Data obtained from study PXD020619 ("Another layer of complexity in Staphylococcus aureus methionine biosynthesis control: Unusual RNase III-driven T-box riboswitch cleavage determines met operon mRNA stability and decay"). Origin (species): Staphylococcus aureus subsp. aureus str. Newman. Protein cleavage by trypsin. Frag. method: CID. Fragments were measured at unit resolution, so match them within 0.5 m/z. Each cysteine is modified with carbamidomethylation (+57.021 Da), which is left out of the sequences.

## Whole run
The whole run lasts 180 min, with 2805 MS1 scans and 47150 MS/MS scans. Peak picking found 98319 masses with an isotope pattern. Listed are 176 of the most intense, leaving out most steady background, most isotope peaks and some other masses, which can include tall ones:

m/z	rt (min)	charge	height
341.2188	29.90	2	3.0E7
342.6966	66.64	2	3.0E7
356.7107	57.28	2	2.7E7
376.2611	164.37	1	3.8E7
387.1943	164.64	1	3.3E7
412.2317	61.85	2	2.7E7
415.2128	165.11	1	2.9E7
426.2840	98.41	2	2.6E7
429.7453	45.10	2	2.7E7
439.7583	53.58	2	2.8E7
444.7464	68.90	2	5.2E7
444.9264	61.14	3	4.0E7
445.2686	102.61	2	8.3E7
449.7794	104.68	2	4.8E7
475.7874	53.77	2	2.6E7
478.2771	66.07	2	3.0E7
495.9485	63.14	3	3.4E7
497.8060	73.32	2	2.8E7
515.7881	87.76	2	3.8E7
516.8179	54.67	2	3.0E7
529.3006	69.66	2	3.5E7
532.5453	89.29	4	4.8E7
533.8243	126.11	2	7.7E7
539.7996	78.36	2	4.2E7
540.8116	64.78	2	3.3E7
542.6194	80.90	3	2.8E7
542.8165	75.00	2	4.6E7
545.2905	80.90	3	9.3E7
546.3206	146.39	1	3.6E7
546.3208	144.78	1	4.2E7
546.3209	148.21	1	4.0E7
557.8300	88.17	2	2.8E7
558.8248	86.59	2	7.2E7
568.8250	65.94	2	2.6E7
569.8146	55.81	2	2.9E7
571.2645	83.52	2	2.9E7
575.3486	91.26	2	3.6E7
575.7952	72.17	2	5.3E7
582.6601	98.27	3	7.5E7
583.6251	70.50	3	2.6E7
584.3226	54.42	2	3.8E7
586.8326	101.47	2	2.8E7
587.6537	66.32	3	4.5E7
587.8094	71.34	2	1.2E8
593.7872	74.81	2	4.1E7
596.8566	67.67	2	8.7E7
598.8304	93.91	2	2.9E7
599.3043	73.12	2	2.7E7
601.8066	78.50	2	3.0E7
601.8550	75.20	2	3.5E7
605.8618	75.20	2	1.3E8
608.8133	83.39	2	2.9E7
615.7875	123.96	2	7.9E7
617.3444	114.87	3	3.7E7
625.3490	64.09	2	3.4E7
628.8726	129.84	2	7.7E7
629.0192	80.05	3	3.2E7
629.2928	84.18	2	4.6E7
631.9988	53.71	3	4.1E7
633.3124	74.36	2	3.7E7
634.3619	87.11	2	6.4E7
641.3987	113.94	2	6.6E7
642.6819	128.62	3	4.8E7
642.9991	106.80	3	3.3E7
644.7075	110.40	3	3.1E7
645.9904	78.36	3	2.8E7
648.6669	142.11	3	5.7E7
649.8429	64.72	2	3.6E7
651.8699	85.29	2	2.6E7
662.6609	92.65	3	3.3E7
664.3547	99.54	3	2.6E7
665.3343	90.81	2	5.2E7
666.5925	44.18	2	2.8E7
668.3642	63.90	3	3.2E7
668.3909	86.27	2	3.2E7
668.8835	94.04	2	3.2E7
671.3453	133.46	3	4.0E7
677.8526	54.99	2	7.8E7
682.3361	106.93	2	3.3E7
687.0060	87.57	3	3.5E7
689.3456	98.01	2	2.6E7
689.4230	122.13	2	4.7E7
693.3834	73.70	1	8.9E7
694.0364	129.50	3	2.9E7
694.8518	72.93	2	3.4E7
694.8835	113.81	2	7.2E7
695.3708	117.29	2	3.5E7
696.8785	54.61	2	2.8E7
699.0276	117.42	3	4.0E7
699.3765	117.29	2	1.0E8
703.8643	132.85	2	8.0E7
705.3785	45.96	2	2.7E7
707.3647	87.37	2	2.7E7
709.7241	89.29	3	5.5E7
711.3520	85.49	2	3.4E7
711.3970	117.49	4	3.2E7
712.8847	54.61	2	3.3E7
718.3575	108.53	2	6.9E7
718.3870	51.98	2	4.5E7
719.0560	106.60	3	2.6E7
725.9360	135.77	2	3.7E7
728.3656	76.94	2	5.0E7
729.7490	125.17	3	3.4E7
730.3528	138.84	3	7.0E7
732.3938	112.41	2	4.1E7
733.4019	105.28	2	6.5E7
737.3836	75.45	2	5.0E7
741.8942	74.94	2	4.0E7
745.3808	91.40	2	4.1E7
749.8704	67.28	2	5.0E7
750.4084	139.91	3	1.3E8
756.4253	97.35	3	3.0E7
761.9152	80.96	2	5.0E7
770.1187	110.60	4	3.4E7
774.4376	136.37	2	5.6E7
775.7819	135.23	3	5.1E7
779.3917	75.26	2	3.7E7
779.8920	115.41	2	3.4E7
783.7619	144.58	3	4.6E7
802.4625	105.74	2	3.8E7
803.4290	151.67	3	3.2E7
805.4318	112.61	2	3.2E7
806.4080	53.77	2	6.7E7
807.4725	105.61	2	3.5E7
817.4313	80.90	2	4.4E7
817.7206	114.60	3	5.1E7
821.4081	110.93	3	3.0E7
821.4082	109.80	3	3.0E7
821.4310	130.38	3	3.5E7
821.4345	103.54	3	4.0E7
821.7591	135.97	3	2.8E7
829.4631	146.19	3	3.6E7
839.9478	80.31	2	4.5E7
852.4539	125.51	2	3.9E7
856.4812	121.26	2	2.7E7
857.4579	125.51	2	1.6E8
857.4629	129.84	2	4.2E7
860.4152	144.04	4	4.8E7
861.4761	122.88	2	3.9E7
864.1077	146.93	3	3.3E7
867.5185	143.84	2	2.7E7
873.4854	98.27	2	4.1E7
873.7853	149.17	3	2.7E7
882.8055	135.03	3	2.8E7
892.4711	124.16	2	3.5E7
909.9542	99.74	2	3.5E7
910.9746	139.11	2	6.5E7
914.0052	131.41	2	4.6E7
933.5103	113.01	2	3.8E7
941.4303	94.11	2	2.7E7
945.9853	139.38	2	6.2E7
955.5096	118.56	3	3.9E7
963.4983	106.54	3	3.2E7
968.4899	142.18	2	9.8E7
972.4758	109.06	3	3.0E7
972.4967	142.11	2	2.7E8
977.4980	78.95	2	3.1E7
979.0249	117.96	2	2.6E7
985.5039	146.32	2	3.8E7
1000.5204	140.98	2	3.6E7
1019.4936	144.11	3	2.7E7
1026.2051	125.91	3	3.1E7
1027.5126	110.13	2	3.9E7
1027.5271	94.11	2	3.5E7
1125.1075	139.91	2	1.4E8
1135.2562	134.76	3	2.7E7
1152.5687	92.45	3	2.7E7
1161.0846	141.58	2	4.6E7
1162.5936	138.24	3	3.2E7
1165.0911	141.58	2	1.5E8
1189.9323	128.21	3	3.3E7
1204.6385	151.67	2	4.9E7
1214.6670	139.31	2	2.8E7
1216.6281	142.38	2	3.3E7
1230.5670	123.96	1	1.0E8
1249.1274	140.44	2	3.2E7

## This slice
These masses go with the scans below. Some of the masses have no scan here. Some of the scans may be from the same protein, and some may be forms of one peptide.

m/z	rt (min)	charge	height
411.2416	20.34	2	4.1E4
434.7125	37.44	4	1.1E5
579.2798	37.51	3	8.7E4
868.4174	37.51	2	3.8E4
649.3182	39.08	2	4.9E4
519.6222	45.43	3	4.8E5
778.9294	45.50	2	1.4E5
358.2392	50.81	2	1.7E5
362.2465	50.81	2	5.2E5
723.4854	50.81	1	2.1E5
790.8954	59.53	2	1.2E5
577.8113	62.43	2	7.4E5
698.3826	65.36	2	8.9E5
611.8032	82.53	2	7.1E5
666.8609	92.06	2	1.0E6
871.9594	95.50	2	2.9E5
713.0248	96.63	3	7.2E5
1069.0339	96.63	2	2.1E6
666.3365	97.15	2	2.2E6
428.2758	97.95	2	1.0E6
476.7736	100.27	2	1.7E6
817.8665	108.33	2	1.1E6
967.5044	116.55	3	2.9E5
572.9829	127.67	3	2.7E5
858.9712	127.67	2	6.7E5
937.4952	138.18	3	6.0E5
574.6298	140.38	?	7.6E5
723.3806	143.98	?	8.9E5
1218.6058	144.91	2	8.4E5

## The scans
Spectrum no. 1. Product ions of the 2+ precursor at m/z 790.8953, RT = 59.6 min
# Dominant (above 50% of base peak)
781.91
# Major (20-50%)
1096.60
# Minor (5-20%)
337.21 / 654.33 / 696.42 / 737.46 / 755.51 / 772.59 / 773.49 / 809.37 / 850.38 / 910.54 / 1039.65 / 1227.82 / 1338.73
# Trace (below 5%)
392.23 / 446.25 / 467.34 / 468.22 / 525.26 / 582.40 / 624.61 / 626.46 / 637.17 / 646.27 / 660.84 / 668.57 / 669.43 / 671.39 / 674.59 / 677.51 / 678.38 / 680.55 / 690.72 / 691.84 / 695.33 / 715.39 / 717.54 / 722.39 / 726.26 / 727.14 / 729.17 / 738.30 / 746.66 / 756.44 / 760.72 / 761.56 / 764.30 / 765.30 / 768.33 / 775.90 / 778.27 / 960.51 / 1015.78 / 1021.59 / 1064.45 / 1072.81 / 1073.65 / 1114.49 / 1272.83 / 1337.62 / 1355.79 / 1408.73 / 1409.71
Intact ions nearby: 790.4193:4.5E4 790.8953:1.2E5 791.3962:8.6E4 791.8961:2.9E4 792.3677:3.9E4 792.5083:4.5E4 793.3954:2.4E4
Peaks accounted for: 337.21 -> b3-17 | 525.26 -> b5-17 | 582.40 -> y5 | 654.33 -> b6-17 | 696.42 -> y6 | 727.14 -> y13^2+ | 755.51 -> b7-17 | 756.44 -> b7-17 13C | 772.59 -> b7 | 781.91 -> precursor-18^2+ | 809.37 -> y7 | 910.54 -> y8 | 1039.65 -> y9 | 1096.60 -> y10 | 1227.82 -> y11 | 1408.73 -> b13-18
Peptide: QPQMGETINDQIAK[Label:13C(6)15N(2)] (very high, 99%)
Protein: CBS domain DNA-binding protein (NWMN_1599, A0A0H3KH07)

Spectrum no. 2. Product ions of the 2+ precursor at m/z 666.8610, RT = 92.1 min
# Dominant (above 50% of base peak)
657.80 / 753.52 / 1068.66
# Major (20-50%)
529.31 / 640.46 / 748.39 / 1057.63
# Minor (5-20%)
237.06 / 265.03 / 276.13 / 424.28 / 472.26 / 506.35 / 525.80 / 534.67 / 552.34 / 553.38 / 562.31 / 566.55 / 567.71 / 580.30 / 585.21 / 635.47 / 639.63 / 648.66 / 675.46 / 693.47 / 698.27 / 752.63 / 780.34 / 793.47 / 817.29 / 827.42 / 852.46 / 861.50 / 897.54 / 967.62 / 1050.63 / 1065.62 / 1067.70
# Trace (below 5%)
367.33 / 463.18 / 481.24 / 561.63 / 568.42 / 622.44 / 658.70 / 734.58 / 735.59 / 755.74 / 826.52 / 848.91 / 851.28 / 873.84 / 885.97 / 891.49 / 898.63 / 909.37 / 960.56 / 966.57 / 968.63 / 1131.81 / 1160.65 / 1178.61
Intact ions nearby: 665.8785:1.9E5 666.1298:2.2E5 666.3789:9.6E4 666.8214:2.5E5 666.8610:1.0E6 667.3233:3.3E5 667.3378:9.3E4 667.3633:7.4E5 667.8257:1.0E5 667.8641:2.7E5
Peaks accounted for: 237.06 -> a2 | 265.03 -> b2 | 367.33 -> y3 | 424.28 -> y4 | 463.18 -> b4-18 | 481.24 -> b4 | 552.34 -> a5 | 553.38 -> y5 | 562.31 -> b5-18 | 580.30 -> b5 | 622.44 -> y6-18 | 640.46 -> y6 | 657.80 -> precursor-18^2+ | 675.46 -> b6-18 | 693.47 -> b6 | 735.59 -> y7-18 | 753.52 -> y7 | 780.34 -> b7 | 852.46 -> y8 | 891.49 -> b8-18 | 909.37 -> b8 | 966.57 -> b9 | 967.62 -> y9 | 968.63 -> y9 13C | 1050.63 -> y10-18 | 1065.62 -> b10 | 1068.66 -> y10 | 1160.65 -> b11-18 | 1178.61 -> b11
Peptide: TYTDVLSEGVIK[Label:13C(6)15N(2)] (very high, 99%)
Protein: Glutamate synthase, large subunit (gltB, A0A0H3KEH4)

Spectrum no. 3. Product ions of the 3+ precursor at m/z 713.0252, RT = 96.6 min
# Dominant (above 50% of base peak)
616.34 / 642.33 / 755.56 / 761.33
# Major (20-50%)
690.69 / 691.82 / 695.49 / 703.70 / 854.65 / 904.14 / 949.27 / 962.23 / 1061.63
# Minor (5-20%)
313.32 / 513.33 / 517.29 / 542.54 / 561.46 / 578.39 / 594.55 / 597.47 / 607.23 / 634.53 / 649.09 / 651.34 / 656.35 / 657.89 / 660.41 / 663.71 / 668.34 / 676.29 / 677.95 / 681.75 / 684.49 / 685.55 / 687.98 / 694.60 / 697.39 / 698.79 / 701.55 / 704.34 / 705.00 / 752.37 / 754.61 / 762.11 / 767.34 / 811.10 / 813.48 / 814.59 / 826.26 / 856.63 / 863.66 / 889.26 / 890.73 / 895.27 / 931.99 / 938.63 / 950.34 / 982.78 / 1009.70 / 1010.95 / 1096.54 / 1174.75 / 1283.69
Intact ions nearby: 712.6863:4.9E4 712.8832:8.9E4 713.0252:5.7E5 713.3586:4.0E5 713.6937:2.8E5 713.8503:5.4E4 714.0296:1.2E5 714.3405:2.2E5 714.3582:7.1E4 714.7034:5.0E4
Peaks accounted for: 313.32 -> y3 | 513.33 -> y5 | 517.29 -> b4 | 578.39 -> b10^2+ | 607.23 -> b11^2+ | 616.34 -> b5 | 642.33 -> y6 | 649.09 -> y13^2+ | 691.82 -> b13^2+ | 695.49 -> b6-18 | 755.56 -> y7 | 761.33 -> y15^2+ | 811.10 -> y16^2+ | 854.65 -> y8 | 856.63 -> b16^2+ | 904.14 -> b17-18^2+ | 982.78 -> y10 | 1283.69 -> b12
Peptide: VQCEVPQENAGAVIESLGAR[Label:13C(6)15N(4)] (high, 90%)
Protein: Large ribosomal subunit assembly factor BipA (bipA, A0A0H3KC48)

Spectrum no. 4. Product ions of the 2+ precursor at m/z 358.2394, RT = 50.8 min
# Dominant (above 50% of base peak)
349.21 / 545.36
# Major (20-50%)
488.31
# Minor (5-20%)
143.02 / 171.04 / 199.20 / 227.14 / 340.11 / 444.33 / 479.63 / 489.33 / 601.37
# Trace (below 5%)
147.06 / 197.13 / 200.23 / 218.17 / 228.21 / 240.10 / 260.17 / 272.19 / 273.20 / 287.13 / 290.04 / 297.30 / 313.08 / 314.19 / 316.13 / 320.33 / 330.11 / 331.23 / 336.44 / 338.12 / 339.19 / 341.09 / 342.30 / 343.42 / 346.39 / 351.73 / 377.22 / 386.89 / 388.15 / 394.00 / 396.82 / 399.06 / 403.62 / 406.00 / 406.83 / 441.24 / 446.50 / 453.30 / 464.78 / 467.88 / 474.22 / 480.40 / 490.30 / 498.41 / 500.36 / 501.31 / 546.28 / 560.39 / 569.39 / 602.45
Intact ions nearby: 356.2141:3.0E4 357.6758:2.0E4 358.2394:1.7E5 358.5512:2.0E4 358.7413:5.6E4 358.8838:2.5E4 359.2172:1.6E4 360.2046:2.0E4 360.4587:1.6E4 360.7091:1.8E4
Peaks accounted for: 143.02 -> a2 | 171.04 -> b2 | 218.17 -> y2 | 272.19 -> b3 | 314.19 -> y3-17 | 331.23 -> y3 | 349.21 -> precursor-18^2+ | 444.33 -> y4 | 498.41 -> b5 | 545.36 -> y5 | 546.28 -> y5 13C
Peptide: GITILAK (very high, 98%)
Protein: Large ribosomal subunit assembly factor BipA (bipA, A0A0H3KC48)

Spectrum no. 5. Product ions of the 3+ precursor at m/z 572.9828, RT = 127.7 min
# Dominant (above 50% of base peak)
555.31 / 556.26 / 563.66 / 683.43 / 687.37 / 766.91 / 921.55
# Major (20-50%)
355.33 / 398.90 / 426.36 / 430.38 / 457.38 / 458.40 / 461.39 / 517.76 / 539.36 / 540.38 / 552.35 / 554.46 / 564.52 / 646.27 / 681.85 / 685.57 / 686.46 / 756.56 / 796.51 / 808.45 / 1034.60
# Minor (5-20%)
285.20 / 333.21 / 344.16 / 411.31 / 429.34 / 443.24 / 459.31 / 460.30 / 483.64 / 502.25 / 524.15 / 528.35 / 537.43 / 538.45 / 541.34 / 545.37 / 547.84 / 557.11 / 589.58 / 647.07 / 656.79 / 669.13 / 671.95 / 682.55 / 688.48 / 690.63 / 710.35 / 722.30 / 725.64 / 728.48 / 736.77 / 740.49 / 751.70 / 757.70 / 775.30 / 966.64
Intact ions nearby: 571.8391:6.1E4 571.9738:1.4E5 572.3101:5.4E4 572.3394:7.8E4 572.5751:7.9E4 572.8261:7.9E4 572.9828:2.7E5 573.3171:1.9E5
Peaks accounted for: 355.33 -> y3 | 398.90 -> y7^2+ | 426.36 -> y4 | 461.39 -> b9^2+ | 517.76 -> b10^2+ | 547.84 -> y10^2+ | 552.35 -> b5 | 555.31 -> y5 | 646.27 -> b12^2+ | 681.85 -> b13^2+ | 683.43 -> y6 | 685.57 -> y13^2+ | 710.35 -> b14^2+ | 766.91 -> y14^2+ or b15^2+ | 796.51 -> y7 | 808.45 -> b8 | 921.55 -> b9 | 966.64 -> y9 | 1034.60 -> b10
Peptide: ALYGFAQGLIQEAGIR[Label:13C(6)15N(4)] (very high, 99%)
Protein: Inositol-1-monophosphatase family protein (NWMN_0973, A0A0H3K837)

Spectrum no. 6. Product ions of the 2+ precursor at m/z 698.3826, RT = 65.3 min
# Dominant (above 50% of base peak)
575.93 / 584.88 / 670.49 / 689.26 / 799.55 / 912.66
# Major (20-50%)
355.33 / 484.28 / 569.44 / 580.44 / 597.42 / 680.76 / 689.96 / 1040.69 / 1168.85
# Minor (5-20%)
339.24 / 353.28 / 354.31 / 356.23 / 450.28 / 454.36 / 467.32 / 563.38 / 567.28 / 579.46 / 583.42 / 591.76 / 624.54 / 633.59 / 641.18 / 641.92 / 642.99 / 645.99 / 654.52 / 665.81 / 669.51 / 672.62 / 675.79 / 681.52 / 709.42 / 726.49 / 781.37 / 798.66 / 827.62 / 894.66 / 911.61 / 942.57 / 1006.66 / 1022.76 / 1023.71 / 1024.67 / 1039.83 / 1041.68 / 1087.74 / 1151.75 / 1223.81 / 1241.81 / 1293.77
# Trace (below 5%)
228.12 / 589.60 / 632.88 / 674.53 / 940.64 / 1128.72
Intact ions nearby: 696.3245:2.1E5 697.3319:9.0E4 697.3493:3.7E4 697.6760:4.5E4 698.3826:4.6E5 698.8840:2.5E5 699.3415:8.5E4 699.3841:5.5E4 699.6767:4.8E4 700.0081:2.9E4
Peaks accounted for: 228.12 -> b2 | 339.24 -> b3-17 | 355.33 -> y3 | 454.36 -> y4 | 467.32 -> b4-17 | 484.28 -> b4 | 569.44 -> y5 | 575.93 -> y10-18^2+ | 579.46 -> b5-18 | 580.44 -> b5-17 | 584.88 -> y10^2+ | 597.42 -> b5 | 641.92 -> y11^2+ | 670.49 -> y6 | 689.26 -> precursor-18^2+ | 709.42 -> b6-17 | 726.49 -> b6 | 799.55 -> y7 | 827.62 -> b7 | 894.66 -> y8-18 | 912.66 -> y8 | 942.57 -> b8 | 1022.76 -> y9-18 | 1023.71 -> b9-18 or y9-17 | 1040.69 -> y9 | 1128.72 -> b10 | 1151.75 -> y10-17 | 1168.85 -> y10 | 1223.81 -> b11-18 | 1241.81 -> b11
Peptide: LNQQLETDVSLK[Label:13C(6)15N(2)] (very high, 99%)
Protein: Large ribosomal subunit assembly factor BipA (bipA, A0A0H3KC48)

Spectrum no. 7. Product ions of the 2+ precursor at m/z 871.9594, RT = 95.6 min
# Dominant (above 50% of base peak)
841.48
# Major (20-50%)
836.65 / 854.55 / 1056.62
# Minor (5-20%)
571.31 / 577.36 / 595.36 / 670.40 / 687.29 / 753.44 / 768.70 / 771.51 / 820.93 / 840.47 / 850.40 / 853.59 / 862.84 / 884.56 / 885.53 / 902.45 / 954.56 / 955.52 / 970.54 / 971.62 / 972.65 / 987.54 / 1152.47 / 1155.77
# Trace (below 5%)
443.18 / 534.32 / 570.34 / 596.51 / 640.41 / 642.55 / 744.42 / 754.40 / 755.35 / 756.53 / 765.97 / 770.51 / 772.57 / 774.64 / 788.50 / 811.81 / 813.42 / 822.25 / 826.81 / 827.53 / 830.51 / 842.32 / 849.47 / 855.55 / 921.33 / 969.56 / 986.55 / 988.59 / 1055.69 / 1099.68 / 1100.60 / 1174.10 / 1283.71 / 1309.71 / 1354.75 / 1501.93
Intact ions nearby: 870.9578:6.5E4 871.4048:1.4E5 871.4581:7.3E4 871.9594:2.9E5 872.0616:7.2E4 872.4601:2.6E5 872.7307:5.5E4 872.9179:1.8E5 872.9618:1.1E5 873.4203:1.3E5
Peaks accounted for: 443.18 -> b4-17 | 534.32 -> y4 | 570.34 -> b5-18 | 571.31 -> b5-17 | 642.55 -> y11^2+ | 670.40 -> b6-17 | 687.29 -> b6 | 744.42 -> y6 | 770.51 -> b7-18 | 771.51 -> b7-17 | 788.50 -> b7 | 841.48 -> y7 | 842.32 -> y7 13C | 862.84 -> precursor-18^2+ | 884.56 -> b8-18 | 902.45 -> b8 | 955.52 -> y8 | 1056.62 -> y9 | 1155.77 -> y10 | 1283.71 -> y11 | 1354.75 -> y12 | 1501.93 -> y13
Peptide: QLFAQVTNPPIDAYR[Label:13C(6)15N(4)] (very high, 99%)
Protein: Glutamate synthase, large subunit (gltB, A0A0H3KEH4)

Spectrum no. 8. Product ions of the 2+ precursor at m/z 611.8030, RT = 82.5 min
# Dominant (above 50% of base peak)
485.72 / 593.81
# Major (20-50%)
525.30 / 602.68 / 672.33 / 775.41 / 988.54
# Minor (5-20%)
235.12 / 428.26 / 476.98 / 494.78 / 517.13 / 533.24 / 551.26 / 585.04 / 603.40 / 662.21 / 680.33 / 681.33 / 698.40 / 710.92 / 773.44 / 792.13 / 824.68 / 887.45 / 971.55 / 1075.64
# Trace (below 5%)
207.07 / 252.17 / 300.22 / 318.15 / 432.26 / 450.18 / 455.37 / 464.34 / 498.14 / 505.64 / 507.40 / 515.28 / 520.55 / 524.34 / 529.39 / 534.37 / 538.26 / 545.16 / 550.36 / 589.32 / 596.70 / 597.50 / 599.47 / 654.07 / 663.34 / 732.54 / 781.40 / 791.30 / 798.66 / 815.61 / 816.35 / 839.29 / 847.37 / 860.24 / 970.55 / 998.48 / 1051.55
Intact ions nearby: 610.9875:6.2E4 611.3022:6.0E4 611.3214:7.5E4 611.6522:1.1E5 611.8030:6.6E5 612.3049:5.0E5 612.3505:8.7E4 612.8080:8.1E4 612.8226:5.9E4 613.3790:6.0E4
Peaks accounted for: 207.07 -> a2 | 235.12 -> b2 | 318.15 -> b3-18 | 428.26 -> y3 | 432.26 -> b4-18 | 450.18 -> b4 | 485.72 -> y8-18^2+ | 494.78 -> y8^2+ | 525.30 -> y4 | 533.24 -> b5-18 | 538.26 -> y9^2+ | 551.26 -> b5 | 602.68 -> precursor-18^2+ | 672.33 -> y5 | 680.33 -> b6-18 | 698.40 -> b6 | 773.44 -> y6 | 887.45 -> y7 | 970.55 -> y8-18 | 971.55 -> y8-17 | 988.54 -> y8 | 1051.55 -> b9-17 | 1075.64 -> y9
Peptide: FSTNTFPSWK[Label:13C(6)15N(2)] (very high, 99%)
Protein: Glutamate synthase, large subunit (gltB, A0A0H3KEH4)

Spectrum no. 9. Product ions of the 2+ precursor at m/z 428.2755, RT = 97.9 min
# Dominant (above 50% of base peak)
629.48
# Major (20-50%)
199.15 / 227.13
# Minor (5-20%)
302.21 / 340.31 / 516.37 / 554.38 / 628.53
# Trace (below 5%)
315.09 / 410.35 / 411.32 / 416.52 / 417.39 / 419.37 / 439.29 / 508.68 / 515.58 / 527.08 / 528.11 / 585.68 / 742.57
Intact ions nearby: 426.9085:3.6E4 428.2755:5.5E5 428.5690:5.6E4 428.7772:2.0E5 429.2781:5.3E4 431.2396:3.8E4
Peaks accounted for: 199.15 -> a2 | 227.13 -> b2 | 302.21 -> y2 | 315.09 -> y5^2+ | 340.31 -> b3 | 417.39 -> y3 | 516.37 -> y4 | 554.38 -> b5 | 629.48 -> y5 | 742.57 -> y6
Peptide: LLLVDFK[Label:13C(6)15N(2)] (very high, 99%)
Protein: Glutamate synthase, large subunit (gltB, A0A0H3KEH4)

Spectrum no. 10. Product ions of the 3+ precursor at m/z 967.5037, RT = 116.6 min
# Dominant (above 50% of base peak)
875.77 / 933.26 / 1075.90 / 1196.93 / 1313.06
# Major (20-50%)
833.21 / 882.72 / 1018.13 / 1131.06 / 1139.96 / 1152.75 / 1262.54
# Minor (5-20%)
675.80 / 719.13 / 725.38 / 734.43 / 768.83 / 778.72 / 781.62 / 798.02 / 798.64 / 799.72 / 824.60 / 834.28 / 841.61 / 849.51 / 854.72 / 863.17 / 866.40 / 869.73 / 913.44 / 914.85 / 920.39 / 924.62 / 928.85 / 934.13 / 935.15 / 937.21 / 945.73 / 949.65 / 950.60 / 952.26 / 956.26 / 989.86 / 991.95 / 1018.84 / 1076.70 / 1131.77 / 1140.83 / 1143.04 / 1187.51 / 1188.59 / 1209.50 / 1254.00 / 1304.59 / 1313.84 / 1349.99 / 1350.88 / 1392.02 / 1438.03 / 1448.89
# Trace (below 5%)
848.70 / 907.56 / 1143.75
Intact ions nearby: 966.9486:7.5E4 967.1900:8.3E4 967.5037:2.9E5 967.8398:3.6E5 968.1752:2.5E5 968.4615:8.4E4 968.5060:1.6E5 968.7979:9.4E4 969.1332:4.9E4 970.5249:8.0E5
Peaks accounted for: 675.80 -> y12^2+ | 719.13 -> y13^2+ | 734.43 -> b6-17 | 768.83 -> y14^2+ | 781.62 -> y7-18 | 833.21 -> y15^2+ | 849.51 -> b7-17 | 866.40 -> b7 | 875.77 -> y24^3+ | 882.72 -> y16^2+ | 913.44 -> y8 or y25^3+ | 933.26 -> y17^2+ | 989.86 -> y18^2+ | 1018.13 -> y19^2+ | 1075.90 -> y20^2+ | 1139.96 -> y21^2+ or y10 | 1196.93 -> y22^2+ | 1262.54 -> y23^2+ | 1313.06 -> y24^2+ | 1349.99 -> y12 | 1350.88 -> y12 13C
Peptide: YITMNQDGITVEVSPLLINHYGTVSK[Label:13C(6)15N(2)] (very high, 99%)
Protein: CBS domain DNA-binding protein (NWMN_1599, A0A0H3KH07)

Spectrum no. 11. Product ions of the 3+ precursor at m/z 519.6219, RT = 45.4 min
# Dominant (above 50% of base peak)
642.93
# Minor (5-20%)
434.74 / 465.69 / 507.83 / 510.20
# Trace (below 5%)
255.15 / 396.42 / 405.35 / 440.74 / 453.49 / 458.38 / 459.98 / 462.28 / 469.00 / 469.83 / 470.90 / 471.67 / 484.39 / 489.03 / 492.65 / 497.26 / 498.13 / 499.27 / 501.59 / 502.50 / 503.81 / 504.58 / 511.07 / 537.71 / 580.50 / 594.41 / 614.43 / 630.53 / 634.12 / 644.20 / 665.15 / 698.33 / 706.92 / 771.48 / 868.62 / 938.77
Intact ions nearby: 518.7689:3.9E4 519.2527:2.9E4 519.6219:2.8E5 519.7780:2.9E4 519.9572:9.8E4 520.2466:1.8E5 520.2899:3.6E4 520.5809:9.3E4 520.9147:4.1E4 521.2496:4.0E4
Peaks accounted for: 465.69 -> y12-18^3+ | 469.83 -> y8^2+ | 471.67 -> y12^3+ | 499.27 -> y4 | 537.71 -> y9^2+ | 642.93 -> y11^2+
Peptide: GSQPLK[Label:13C(6)15N(2)]PLNDSNLR[Label:13C(6)15N(4)] (very high, 99%)
Protein: Inositol-1-monophosphatase family protein (NWMN_0973, A0A0H3K837)

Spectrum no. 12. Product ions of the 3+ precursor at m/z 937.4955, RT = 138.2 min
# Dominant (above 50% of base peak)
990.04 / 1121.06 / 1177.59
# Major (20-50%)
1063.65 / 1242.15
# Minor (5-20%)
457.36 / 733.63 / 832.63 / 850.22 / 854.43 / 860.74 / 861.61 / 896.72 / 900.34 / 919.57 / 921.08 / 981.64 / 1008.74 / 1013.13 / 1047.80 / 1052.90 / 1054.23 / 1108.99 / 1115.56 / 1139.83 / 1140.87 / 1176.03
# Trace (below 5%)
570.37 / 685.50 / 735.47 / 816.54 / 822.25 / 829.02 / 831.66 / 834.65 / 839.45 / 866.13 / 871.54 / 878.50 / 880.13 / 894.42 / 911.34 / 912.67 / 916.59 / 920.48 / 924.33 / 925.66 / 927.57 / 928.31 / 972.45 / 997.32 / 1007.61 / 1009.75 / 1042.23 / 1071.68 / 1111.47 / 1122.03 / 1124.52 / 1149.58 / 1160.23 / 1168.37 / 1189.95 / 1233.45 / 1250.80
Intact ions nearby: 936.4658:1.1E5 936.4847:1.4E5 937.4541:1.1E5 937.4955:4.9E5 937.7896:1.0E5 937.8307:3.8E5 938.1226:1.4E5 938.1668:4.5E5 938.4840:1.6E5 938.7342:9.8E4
Peaks accounted for: 457.36 -> b4 | 570.37 -> b5 | 832.63 -> b7 | 861.61 -> y24^3+ or y7-17 | 878.50 -> y7 | 990.04 -> y19^2+ | 1007.61 -> y8 | 1063.65 -> y20^2+ | 1121.06 -> y21^2+ | 1149.58 -> b10 | 1177.59 -> y22^2+ | 1242.15 -> y23^2+ | 1250.80 -> y11
Peptide: DLVELDFPGYAIGGLSVGEPK[Label:13C(6)15N(2)]PVMYK[Label:13C(6)15N(2)] (high, 90%)
Protein: Queuine tRNA-ribosyltransferase (tgt, A6QHI1)

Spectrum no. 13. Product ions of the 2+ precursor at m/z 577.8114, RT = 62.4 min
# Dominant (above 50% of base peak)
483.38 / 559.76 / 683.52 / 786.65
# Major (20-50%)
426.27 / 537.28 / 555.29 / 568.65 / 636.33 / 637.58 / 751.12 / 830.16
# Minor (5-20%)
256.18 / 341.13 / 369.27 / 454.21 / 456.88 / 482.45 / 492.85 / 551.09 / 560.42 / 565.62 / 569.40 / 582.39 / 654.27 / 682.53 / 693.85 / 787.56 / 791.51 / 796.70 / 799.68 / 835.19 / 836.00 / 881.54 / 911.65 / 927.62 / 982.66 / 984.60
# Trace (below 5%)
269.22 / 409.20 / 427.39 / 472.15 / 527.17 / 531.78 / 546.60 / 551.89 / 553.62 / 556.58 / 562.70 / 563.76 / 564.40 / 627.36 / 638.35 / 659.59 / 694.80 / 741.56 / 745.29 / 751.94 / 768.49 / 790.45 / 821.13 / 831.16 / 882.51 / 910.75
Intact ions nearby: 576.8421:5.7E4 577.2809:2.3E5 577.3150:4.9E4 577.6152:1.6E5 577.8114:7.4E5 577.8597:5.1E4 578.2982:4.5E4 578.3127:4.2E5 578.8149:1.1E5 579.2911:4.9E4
Peaks accounted for: 256.18 -> y2 | 341.13 -> b3-18 | 369.27 -> y3 | 454.21 -> b4-18 | 472.15 -> b4 | 483.38 -> y4 | 555.29 -> b5-18 | 564.40 -> y5-18 | 582.39 -> y5 | 654.27 -> b6-18 | 683.52 -> y6 | 768.49 -> b7-18 | 786.65 -> b7 | 787.56 -> b7 13C | 796.70 -> y7 | 881.54 -> b8-18 | 911.65 -> y8 | 982.66 -> b9-18
Peptide: ENDLTVNITK[Label:13C(6)15N(2)] (very high, 99%)
Protein: Large ribosomal subunit assembly factor BipA (bipA, A0A0H3KC48)

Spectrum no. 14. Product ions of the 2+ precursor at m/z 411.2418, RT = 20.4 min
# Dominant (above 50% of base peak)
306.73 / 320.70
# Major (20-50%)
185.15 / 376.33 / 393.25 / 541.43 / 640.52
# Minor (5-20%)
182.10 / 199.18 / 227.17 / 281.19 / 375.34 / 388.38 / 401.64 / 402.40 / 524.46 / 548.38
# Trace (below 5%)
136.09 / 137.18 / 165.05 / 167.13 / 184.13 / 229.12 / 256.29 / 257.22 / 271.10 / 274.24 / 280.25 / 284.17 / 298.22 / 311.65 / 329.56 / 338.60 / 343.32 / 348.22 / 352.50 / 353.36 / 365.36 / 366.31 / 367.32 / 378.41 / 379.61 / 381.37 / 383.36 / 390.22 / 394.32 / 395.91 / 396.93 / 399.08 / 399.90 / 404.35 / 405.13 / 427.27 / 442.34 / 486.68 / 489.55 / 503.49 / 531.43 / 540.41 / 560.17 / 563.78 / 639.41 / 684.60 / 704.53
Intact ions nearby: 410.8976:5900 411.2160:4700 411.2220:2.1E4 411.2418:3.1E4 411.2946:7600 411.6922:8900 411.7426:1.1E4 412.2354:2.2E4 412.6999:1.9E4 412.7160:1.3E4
Peaks accounted for: 182.10 -> y1 | 257.22 -> b2-17 | 274.24 -> b2 | 281.19 -> y2 | 320.70 -> b6^2+ | 353.36 -> b3-18 | 402.40 -> precursor-18^2+ | 442.34 -> b4 | 524.46 -> b5-17 | 541.43 -> b5 | 548.38 -> y5 | 640.52 -> b6
Peptide: HK[Label:13C(6)15N(2)]PAVVY (very high, 98%)
Protein: Glutamate synthase, large subunit (gltB, A0A0H3KEH4)

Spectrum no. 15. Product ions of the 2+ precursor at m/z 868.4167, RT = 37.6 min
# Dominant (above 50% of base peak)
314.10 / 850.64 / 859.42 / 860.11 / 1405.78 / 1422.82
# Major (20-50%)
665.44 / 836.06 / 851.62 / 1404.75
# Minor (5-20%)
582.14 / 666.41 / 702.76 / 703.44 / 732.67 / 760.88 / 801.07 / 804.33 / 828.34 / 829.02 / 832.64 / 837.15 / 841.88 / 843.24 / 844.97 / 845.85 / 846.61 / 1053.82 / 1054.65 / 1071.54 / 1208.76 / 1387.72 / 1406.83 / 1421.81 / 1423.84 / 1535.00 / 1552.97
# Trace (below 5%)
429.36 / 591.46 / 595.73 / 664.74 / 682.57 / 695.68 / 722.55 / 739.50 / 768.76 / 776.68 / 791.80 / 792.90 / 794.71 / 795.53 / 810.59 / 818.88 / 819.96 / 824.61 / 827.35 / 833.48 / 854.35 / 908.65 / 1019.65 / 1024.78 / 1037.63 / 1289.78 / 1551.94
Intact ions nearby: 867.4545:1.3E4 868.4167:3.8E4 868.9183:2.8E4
Peaks accounted for: 314.10 -> y2 | 429.36 -> y3 | 665.44 -> y5 | 666.41 -> y5 13C | 682.57 -> b6-17 | 760.88 -> y12^2+ | 804.33 -> y13^2+ | 810.59 -> b7-18 | 828.34 -> b7 | 859.42 -> precursor-18^2+ | 1037.63 -> y8 | 1054.65 -> b9-17 | 1071.54 -> b9 | 1208.76 -> b10 | 1289.78 -> b11-18 | 1404.75 -> b12-18 | 1405.78 -> b12-17 | 1406.83 -> b12-17 13C | 1422.82 -> b12 | 1423.84 -> b12 13C
Peptide: QSGIFR[Label:13C(6)15N(4)]ENEHVDER[Label:13C(6)15N(4)] (very high, 99%)
Protein: Large ribosomal subunit assembly factor BipA (bipA, A0A0H3KC48)

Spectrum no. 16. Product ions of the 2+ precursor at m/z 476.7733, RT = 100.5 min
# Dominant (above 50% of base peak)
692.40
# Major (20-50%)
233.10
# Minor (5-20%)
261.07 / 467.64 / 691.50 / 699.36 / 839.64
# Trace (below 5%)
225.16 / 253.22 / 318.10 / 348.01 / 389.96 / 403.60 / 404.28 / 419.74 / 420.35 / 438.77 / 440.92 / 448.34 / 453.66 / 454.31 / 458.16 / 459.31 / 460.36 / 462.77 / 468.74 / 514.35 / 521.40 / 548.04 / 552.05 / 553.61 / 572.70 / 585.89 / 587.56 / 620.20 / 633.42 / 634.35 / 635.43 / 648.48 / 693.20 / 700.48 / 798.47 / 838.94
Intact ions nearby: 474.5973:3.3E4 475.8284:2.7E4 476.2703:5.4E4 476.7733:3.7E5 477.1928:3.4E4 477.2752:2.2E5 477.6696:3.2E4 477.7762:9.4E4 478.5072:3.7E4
Peaks accounted for: 233.10 -> a2 | 261.07 -> b2 | 420.35 -> y7^2+ | 692.40 -> y6 | 839.64 -> y7
Peptide: IFGYFGLK[Label:13C(6)15N(2)] (high, 95%)
Protein: Large ribosomal subunit assembly factor BipA (bipA, A0A0H3KC48)

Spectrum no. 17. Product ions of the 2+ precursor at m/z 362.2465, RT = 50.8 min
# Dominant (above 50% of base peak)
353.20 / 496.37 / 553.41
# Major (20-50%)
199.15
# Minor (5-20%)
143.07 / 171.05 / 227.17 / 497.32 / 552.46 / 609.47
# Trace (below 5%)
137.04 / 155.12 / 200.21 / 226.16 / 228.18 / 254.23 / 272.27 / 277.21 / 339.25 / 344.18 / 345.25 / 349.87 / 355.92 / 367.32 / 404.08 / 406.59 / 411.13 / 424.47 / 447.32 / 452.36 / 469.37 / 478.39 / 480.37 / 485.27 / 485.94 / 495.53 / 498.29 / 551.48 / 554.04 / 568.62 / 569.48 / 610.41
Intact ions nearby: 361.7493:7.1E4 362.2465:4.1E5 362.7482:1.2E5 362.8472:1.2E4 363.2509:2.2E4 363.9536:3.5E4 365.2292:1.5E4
Against scan 4, the neutral mass is about 8.01 Da heavier. The peaks in common include scan 4's b2, b3 and b5. Shifted by that mass: scan 4's y2 to 226.16, y3 to 339.25, y4 to 452.36, y5 to 553.41.
Peaks accounted for: 143.07 -> a2 | 155.12 -> y1 | 171.05 -> b2 | 226.16 -> y2 | 272.27 -> b3 | 339.25 -> y3 | 353.20 -> precursor-18^2+ | 452.36 -> y4 | 498.29 -> b5 | 553.41 -> y5
Peptide: GITILAK[Label:13C(6)15N(2)] (very high, 99%)
Protein: Large ribosomal subunit assembly factor BipA (bipA, A0A0H3KC48)

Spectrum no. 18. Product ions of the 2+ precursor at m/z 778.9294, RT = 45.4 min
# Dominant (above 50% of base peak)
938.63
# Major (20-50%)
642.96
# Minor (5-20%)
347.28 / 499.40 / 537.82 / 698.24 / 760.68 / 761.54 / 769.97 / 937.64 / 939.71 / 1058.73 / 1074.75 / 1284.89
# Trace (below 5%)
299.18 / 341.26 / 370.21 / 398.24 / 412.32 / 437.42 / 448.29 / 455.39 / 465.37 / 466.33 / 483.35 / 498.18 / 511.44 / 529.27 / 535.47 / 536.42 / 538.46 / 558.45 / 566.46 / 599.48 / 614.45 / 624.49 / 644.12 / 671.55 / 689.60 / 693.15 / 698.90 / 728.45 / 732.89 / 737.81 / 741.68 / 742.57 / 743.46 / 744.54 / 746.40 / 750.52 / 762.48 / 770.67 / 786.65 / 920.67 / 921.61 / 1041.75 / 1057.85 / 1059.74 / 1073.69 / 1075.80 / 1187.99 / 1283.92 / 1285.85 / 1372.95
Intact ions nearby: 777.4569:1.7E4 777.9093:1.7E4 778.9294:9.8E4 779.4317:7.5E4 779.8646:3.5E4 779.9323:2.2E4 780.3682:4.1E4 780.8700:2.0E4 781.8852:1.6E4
Same neutral mass as scan 11, in a different charge state and at about the same time. Recurring here: that scan's y4, y9^2+ and y11^2+.
Peaks accounted for: 370.21 -> b4 | 465.37 -> b5-18 | 483.35 -> b5 | 499.40 -> y4 | 537.82 -> y9^2+ | 614.45 -> y5 | 642.96 -> y11^2+ | 698.24 -> y12-18^2+ | 728.45 -> y6 | 741.68 -> y13-18^2+ | 750.52 -> y13^2+ | 769.97 -> precursor-18^2+ | 938.63 -> y8 | 939.71 -> y8 13C | 1058.73 -> b10 | 1059.74 -> b10 13C | 1074.75 -> y9 | 1075.80 -> y9 13C | 1187.99 -> y10 | 1284.89 -> y11 | 1285.85 -> y11 13C
Peptide: GSQPLK[Label:13C(6)15N(2)]PLNDSNLR[Label:13C(6)15N(4)] (very high, 99%)
Protein: Inositol-1-monophosphatase family protein (NWMN_0973, A0A0H3K837)

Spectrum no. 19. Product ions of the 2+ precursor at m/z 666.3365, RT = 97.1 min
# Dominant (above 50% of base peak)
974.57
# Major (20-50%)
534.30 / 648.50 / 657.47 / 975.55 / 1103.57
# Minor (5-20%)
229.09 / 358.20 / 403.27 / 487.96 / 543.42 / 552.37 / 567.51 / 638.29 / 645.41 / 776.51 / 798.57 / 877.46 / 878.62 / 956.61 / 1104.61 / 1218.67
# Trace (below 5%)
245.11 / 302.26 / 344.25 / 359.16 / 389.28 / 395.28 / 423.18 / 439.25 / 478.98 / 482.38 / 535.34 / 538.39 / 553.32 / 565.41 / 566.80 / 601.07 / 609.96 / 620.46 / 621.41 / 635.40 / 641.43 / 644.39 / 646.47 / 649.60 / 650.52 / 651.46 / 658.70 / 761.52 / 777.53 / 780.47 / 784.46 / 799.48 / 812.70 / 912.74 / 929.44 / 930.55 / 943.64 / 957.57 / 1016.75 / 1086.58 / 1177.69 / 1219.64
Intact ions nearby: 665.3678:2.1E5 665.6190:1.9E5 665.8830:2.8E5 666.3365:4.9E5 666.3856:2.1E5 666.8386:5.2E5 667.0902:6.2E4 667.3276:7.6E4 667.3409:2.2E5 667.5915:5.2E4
Peaks accounted for: 229.09 -> b2 | 302.26 -> y2 | 358.20 -> b3 | 359.16 -> b3 13C | 403.27 -> y3 | 439.25 -> y7^2+ | 487.96 -> y8^2+ | 534.30 -> y4 | 535.34 -> y4 13C | 538.39 -> b5-18 | 543.42 -> y9-18^2+ | 552.37 -> y9^2+ | 609.96 -> y10^2+ | 641.43 -> a6 | 645.41 -> y5-18 | 646.47 -> y5-18 13C | 651.46 -> b6-18 | 657.47 -> precursor-18^2+ | 776.51 -> y6 | 777.53 -> y6 13C | 780.47 -> b7-18 | 798.57 -> b7 | 799.48 -> b7 13C | 877.46 -> y7 | 878.62 -> y7 13C | 929.44 -> b8 | 956.61 -> y8-18 | 974.57 -> y8 | 975.55 -> y8 13C | 1086.58 -> y9-17 | 1103.57 -> y9 | 1104.61 -> y9 13C | 1177.69 -> b10 | 1218.67 -> y10 | 1219.64 -> y10 13C
Peptide: IDEPTLEMTFK[Label:13C(6)15N(2)] (very high, 99%)
Protein: Large ribosomal subunit assembly factor BipA (bipA, A0A0H3KC48)

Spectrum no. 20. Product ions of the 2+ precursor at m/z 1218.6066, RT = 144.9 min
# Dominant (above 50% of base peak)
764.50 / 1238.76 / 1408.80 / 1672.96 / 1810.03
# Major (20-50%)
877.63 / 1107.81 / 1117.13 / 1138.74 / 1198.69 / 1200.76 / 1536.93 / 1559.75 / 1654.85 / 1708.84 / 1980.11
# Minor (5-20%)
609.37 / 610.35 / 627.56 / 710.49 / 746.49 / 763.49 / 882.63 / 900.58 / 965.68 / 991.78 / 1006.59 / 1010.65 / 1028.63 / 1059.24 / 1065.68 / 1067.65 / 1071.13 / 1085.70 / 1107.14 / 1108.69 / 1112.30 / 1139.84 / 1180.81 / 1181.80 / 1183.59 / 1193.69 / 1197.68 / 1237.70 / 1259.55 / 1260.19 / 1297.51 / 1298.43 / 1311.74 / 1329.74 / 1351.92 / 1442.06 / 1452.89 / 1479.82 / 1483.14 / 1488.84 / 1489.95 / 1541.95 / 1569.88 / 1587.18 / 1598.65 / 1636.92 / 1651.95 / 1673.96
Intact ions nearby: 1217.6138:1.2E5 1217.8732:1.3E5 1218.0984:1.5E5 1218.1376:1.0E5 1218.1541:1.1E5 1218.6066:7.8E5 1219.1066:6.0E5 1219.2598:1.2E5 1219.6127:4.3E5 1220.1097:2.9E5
Peaks accounted for: 609.37 -> b8-18 | 627.56 -> b8 | 710.49 -> b9-18 | 746.49 -> y6-18 | 764.50 -> y6 | 877.63 -> y7 | 882.63 -> b11-18 | 900.58 -> b11 | 1006.59 -> y8 | 1010.65 -> b13-18 | 1028.63 -> b13 | 1067.65 -> b14-18 | 1085.70 -> b14 | 1107.81 -> y9 | 1108.69 -> y9 13C | 1112.30 -> y22^2+ | 1198.69 -> b15 | 1238.76 -> y10 | 1311.74 -> b16-18 | 1329.74 -> b16 | 1351.92 -> y11 | 1408.80 -> y12 | 1479.82 -> y13 | 1536.93 -> y14 | 1559.75 -> b18 | 1651.95 -> y15 | 1654.85 -> b19-18 | 1672.96 -> b19 | 1673.96 -> b19 13C | 1708.84 -> y16 | 1810.03 -> y17 | 1980.11 -> y19
Peptide: GGVGADGITGDGAGIMTEIPFAFFK[Label:13C(6)15N(2)] (very high, 99%)
Protein: Glutamate synthase, large subunit (gltB, A0A0H3KEH4)

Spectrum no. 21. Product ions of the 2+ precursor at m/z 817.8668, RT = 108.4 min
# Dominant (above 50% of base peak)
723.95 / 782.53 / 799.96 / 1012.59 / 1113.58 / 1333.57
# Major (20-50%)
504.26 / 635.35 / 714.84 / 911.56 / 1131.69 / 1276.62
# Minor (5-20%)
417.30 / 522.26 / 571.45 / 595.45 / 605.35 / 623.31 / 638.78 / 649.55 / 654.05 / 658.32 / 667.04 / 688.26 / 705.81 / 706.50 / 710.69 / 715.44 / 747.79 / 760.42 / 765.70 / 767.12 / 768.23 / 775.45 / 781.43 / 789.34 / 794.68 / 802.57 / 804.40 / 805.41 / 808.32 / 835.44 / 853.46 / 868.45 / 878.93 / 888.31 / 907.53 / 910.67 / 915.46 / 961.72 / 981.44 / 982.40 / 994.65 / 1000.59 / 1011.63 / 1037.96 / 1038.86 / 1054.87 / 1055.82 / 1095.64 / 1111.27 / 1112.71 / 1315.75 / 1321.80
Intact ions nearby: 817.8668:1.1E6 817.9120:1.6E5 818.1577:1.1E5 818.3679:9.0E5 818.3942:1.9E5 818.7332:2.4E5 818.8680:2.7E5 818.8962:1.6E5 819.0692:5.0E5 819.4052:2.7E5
Peaks accounted for: 417.30 -> y3 | 504.26 -> y4 | 522.26 -> b5 | 595.45 -> a6 | 605.35 -> b6-18 | 623.31 -> b6 | 635.35 -> y5 | 638.78 -> y10^2+ | 706.50 -> b7-18 | 723.95 -> y12^2+ | 782.53 -> y6 | 789.34 -> y13^2+ | 835.44 -> b8-18 | 853.46 -> b8 | 911.56 -> y7 | 1000.59 -> b9 | 1012.59 -> y8 | 1095.64 -> y9-18 | 1113.58 -> y9 | 1131.69 -> b10 | 1276.62 -> y10 | 1333.57 -> y11
Peptide: GMIGYTTEFMSMTR[Label:13C(6)15N(4)] (very high, 99%)
Protein: Large ribosomal subunit assembly factor BipA (bipA, A0A0H3KC48)

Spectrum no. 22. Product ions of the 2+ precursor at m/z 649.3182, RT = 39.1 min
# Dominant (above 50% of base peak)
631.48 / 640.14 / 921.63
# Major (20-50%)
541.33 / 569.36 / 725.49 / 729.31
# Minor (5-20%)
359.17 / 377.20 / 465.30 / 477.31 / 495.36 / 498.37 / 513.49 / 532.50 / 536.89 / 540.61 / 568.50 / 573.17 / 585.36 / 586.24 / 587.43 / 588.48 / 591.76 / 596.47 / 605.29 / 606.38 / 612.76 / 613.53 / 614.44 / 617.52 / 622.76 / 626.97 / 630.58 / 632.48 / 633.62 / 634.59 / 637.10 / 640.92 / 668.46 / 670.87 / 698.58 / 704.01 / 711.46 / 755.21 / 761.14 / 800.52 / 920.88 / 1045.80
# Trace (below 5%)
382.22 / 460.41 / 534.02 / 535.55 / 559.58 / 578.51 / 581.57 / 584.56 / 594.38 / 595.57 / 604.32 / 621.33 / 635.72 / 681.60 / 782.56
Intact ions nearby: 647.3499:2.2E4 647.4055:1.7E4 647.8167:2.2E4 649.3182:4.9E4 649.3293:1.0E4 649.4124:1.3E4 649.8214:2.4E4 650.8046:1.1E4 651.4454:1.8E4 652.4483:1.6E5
Peaks accounted for: 359.17 -> b3-18 | 377.20 -> b3 | 498.37 -> y4 | 541.33 -> y10^2+ | 569.36 -> y5 | 573.17 -> b5 | 640.14 -> precursor-18^2+ | 668.46 -> y6 | 711.46 -> b7-18 | 725.49 -> y7 | 729.31 -> b7 | 800.52 -> b8 | 921.63 -> y9
Peptide: DTCPVGVATQNK[Label:13C(6)15N(2)] (very high, 99%)
Protein: Glutamate synthase, large subunit (gltB, A0A0H3KEH4)

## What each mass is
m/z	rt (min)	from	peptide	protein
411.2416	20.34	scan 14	HK[Label:13C(6)15N(2)]PAVVY	gltB
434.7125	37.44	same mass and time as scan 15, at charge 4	QSGIFR[Label:13C(6)15N(4)]ENEHVDER[Label:13C(6)15N(4)]	bipA
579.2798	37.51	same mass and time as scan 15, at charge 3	QSGIFR[Label:13C(6)15N(4)]ENEHVDER[Label:13C(6)15N(4)]	bipA
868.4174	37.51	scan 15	QSGIFR[Label:13C(6)15N(4)]ENEHVDER[Label:13C(6)15N(4)]	bipA
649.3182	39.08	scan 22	DTCPVGVATQNK[Label:13C(6)15N(2)]	gltB
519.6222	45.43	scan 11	GSQPLK[Label:13C(6)15N(2)]PLNDSNLR[Label:13C(6)15N(4)]	Inositol-1-monophosphatase family protein (A0A0H3K837)
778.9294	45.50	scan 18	GSQPLK[Label:13C(6)15N(2)]PLNDSNLR[Label:13C(6)15N(4)]	Inositol-1-monophosphatase family protein (A0A0H3K837)
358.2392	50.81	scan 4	GITILAK	bipA
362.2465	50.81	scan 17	GITILAK[Label:13C(6)15N(2)]	bipA
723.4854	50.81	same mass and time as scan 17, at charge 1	GITILAK[Label:13C(6)15N(2)]	bipA
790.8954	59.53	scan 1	QPQMGETINDQIAK[Label:13C(6)15N(2)]	CBS domain DNA-binding protein (A0A0H3KH07)
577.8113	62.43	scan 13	ENDLTVNITK[Label:13C(6)15N(2)]	bipA
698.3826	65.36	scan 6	LNQQLETDVSLK[Label:13C(6)15N(2)]	bipA
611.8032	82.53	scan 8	FSTNTFPSWK[Label:13C(6)15N(2)]	gltB
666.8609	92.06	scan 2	TYTDVLSEGVIK[Label:13C(6)15N(2)]	gltB
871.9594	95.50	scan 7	QLFAQVTNPPIDAYR[Label:13C(6)15N(4)]	gltB
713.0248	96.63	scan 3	VQCEVPQENAGAVIESLGAR[Label:13C(6)15N(4)]	bipA
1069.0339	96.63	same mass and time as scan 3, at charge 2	VQCEVPQENAGAVIESLGAR[Label:13C(6)15N(4)]	bipA
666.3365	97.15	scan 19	IDEPTLEMTFK[Label:13C(6)15N(2)]	bipA
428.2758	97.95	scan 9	LLLVDFK[Label:13C(6)15N(2)]	gltB
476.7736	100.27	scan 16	IFGYFGLK[Label:13C(6)15N(2)]	bipA
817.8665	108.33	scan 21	GMIGYTTEFMSMTR[Label:13C(6)15N(4)]	bipA
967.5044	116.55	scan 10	YITMNQDGITVEVSPLLINHYGTVSK[Label:13C(6)15N(2)]	CBS domain DNA-binding protein (A0A0H3KH07)
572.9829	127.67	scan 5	ALYGFAQGLIQEAGIR[Label:13C(6)15N(4)]	Inositol-1-monophosphatase family protein (A0A0H3K837)
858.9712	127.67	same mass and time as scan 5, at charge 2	ALYGFAQGLIQEAGIR[Label:13C(6)15N(4)]	Inositol-1-monophosphatase family protein (A0A0H3K837)
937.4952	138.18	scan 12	DLVELDFPGYAIGGLSVGEPK[Label:13C(6)15N(2)]PVMYK[Label:13C(6)15N(2)]	tgt
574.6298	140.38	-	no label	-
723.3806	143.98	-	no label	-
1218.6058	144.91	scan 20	GGVGADGITGDGAGIMTEIPFAFFK[Label:13C(6)15N(2)]	gltB

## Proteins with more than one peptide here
- Scans 1 and 10: 2 peptides of CBS domain DNA-binding protein (NWMN_1599, A0A0H3KH07). These scans cover residues 311-350 of its 432 residues.
- Scans 2, 7, 8, 9, 14, 20 and 22: 7 peptides of Glutamate synthase, large subunit (gltB, A0A0H3KEH4). These scans cover residues 51-75, 223-232, 401-407, 509-523, 697-708, 1108-1119 and 1493-1499 of its 1499 residues.
- Scans 3, 4, 6, 13, 15, 16, 17, 19 and 21: 8 peptides of Large ribosomal subunit assembly factor BipA (bipA, A0A0H3KC48). These scans cover residues 31-44, 56-62, 257-264, 305-315, 338-349, 406-425, 450-463 and 533-542 of its 615 residues.
- Scans 5, 11 and 18: 2 peptides of Inositol-1-monophosphatase family protein (NWMN_0973, A0A0H3K837). These scans cover residues 2-17 and 135-148 of its 275 residues.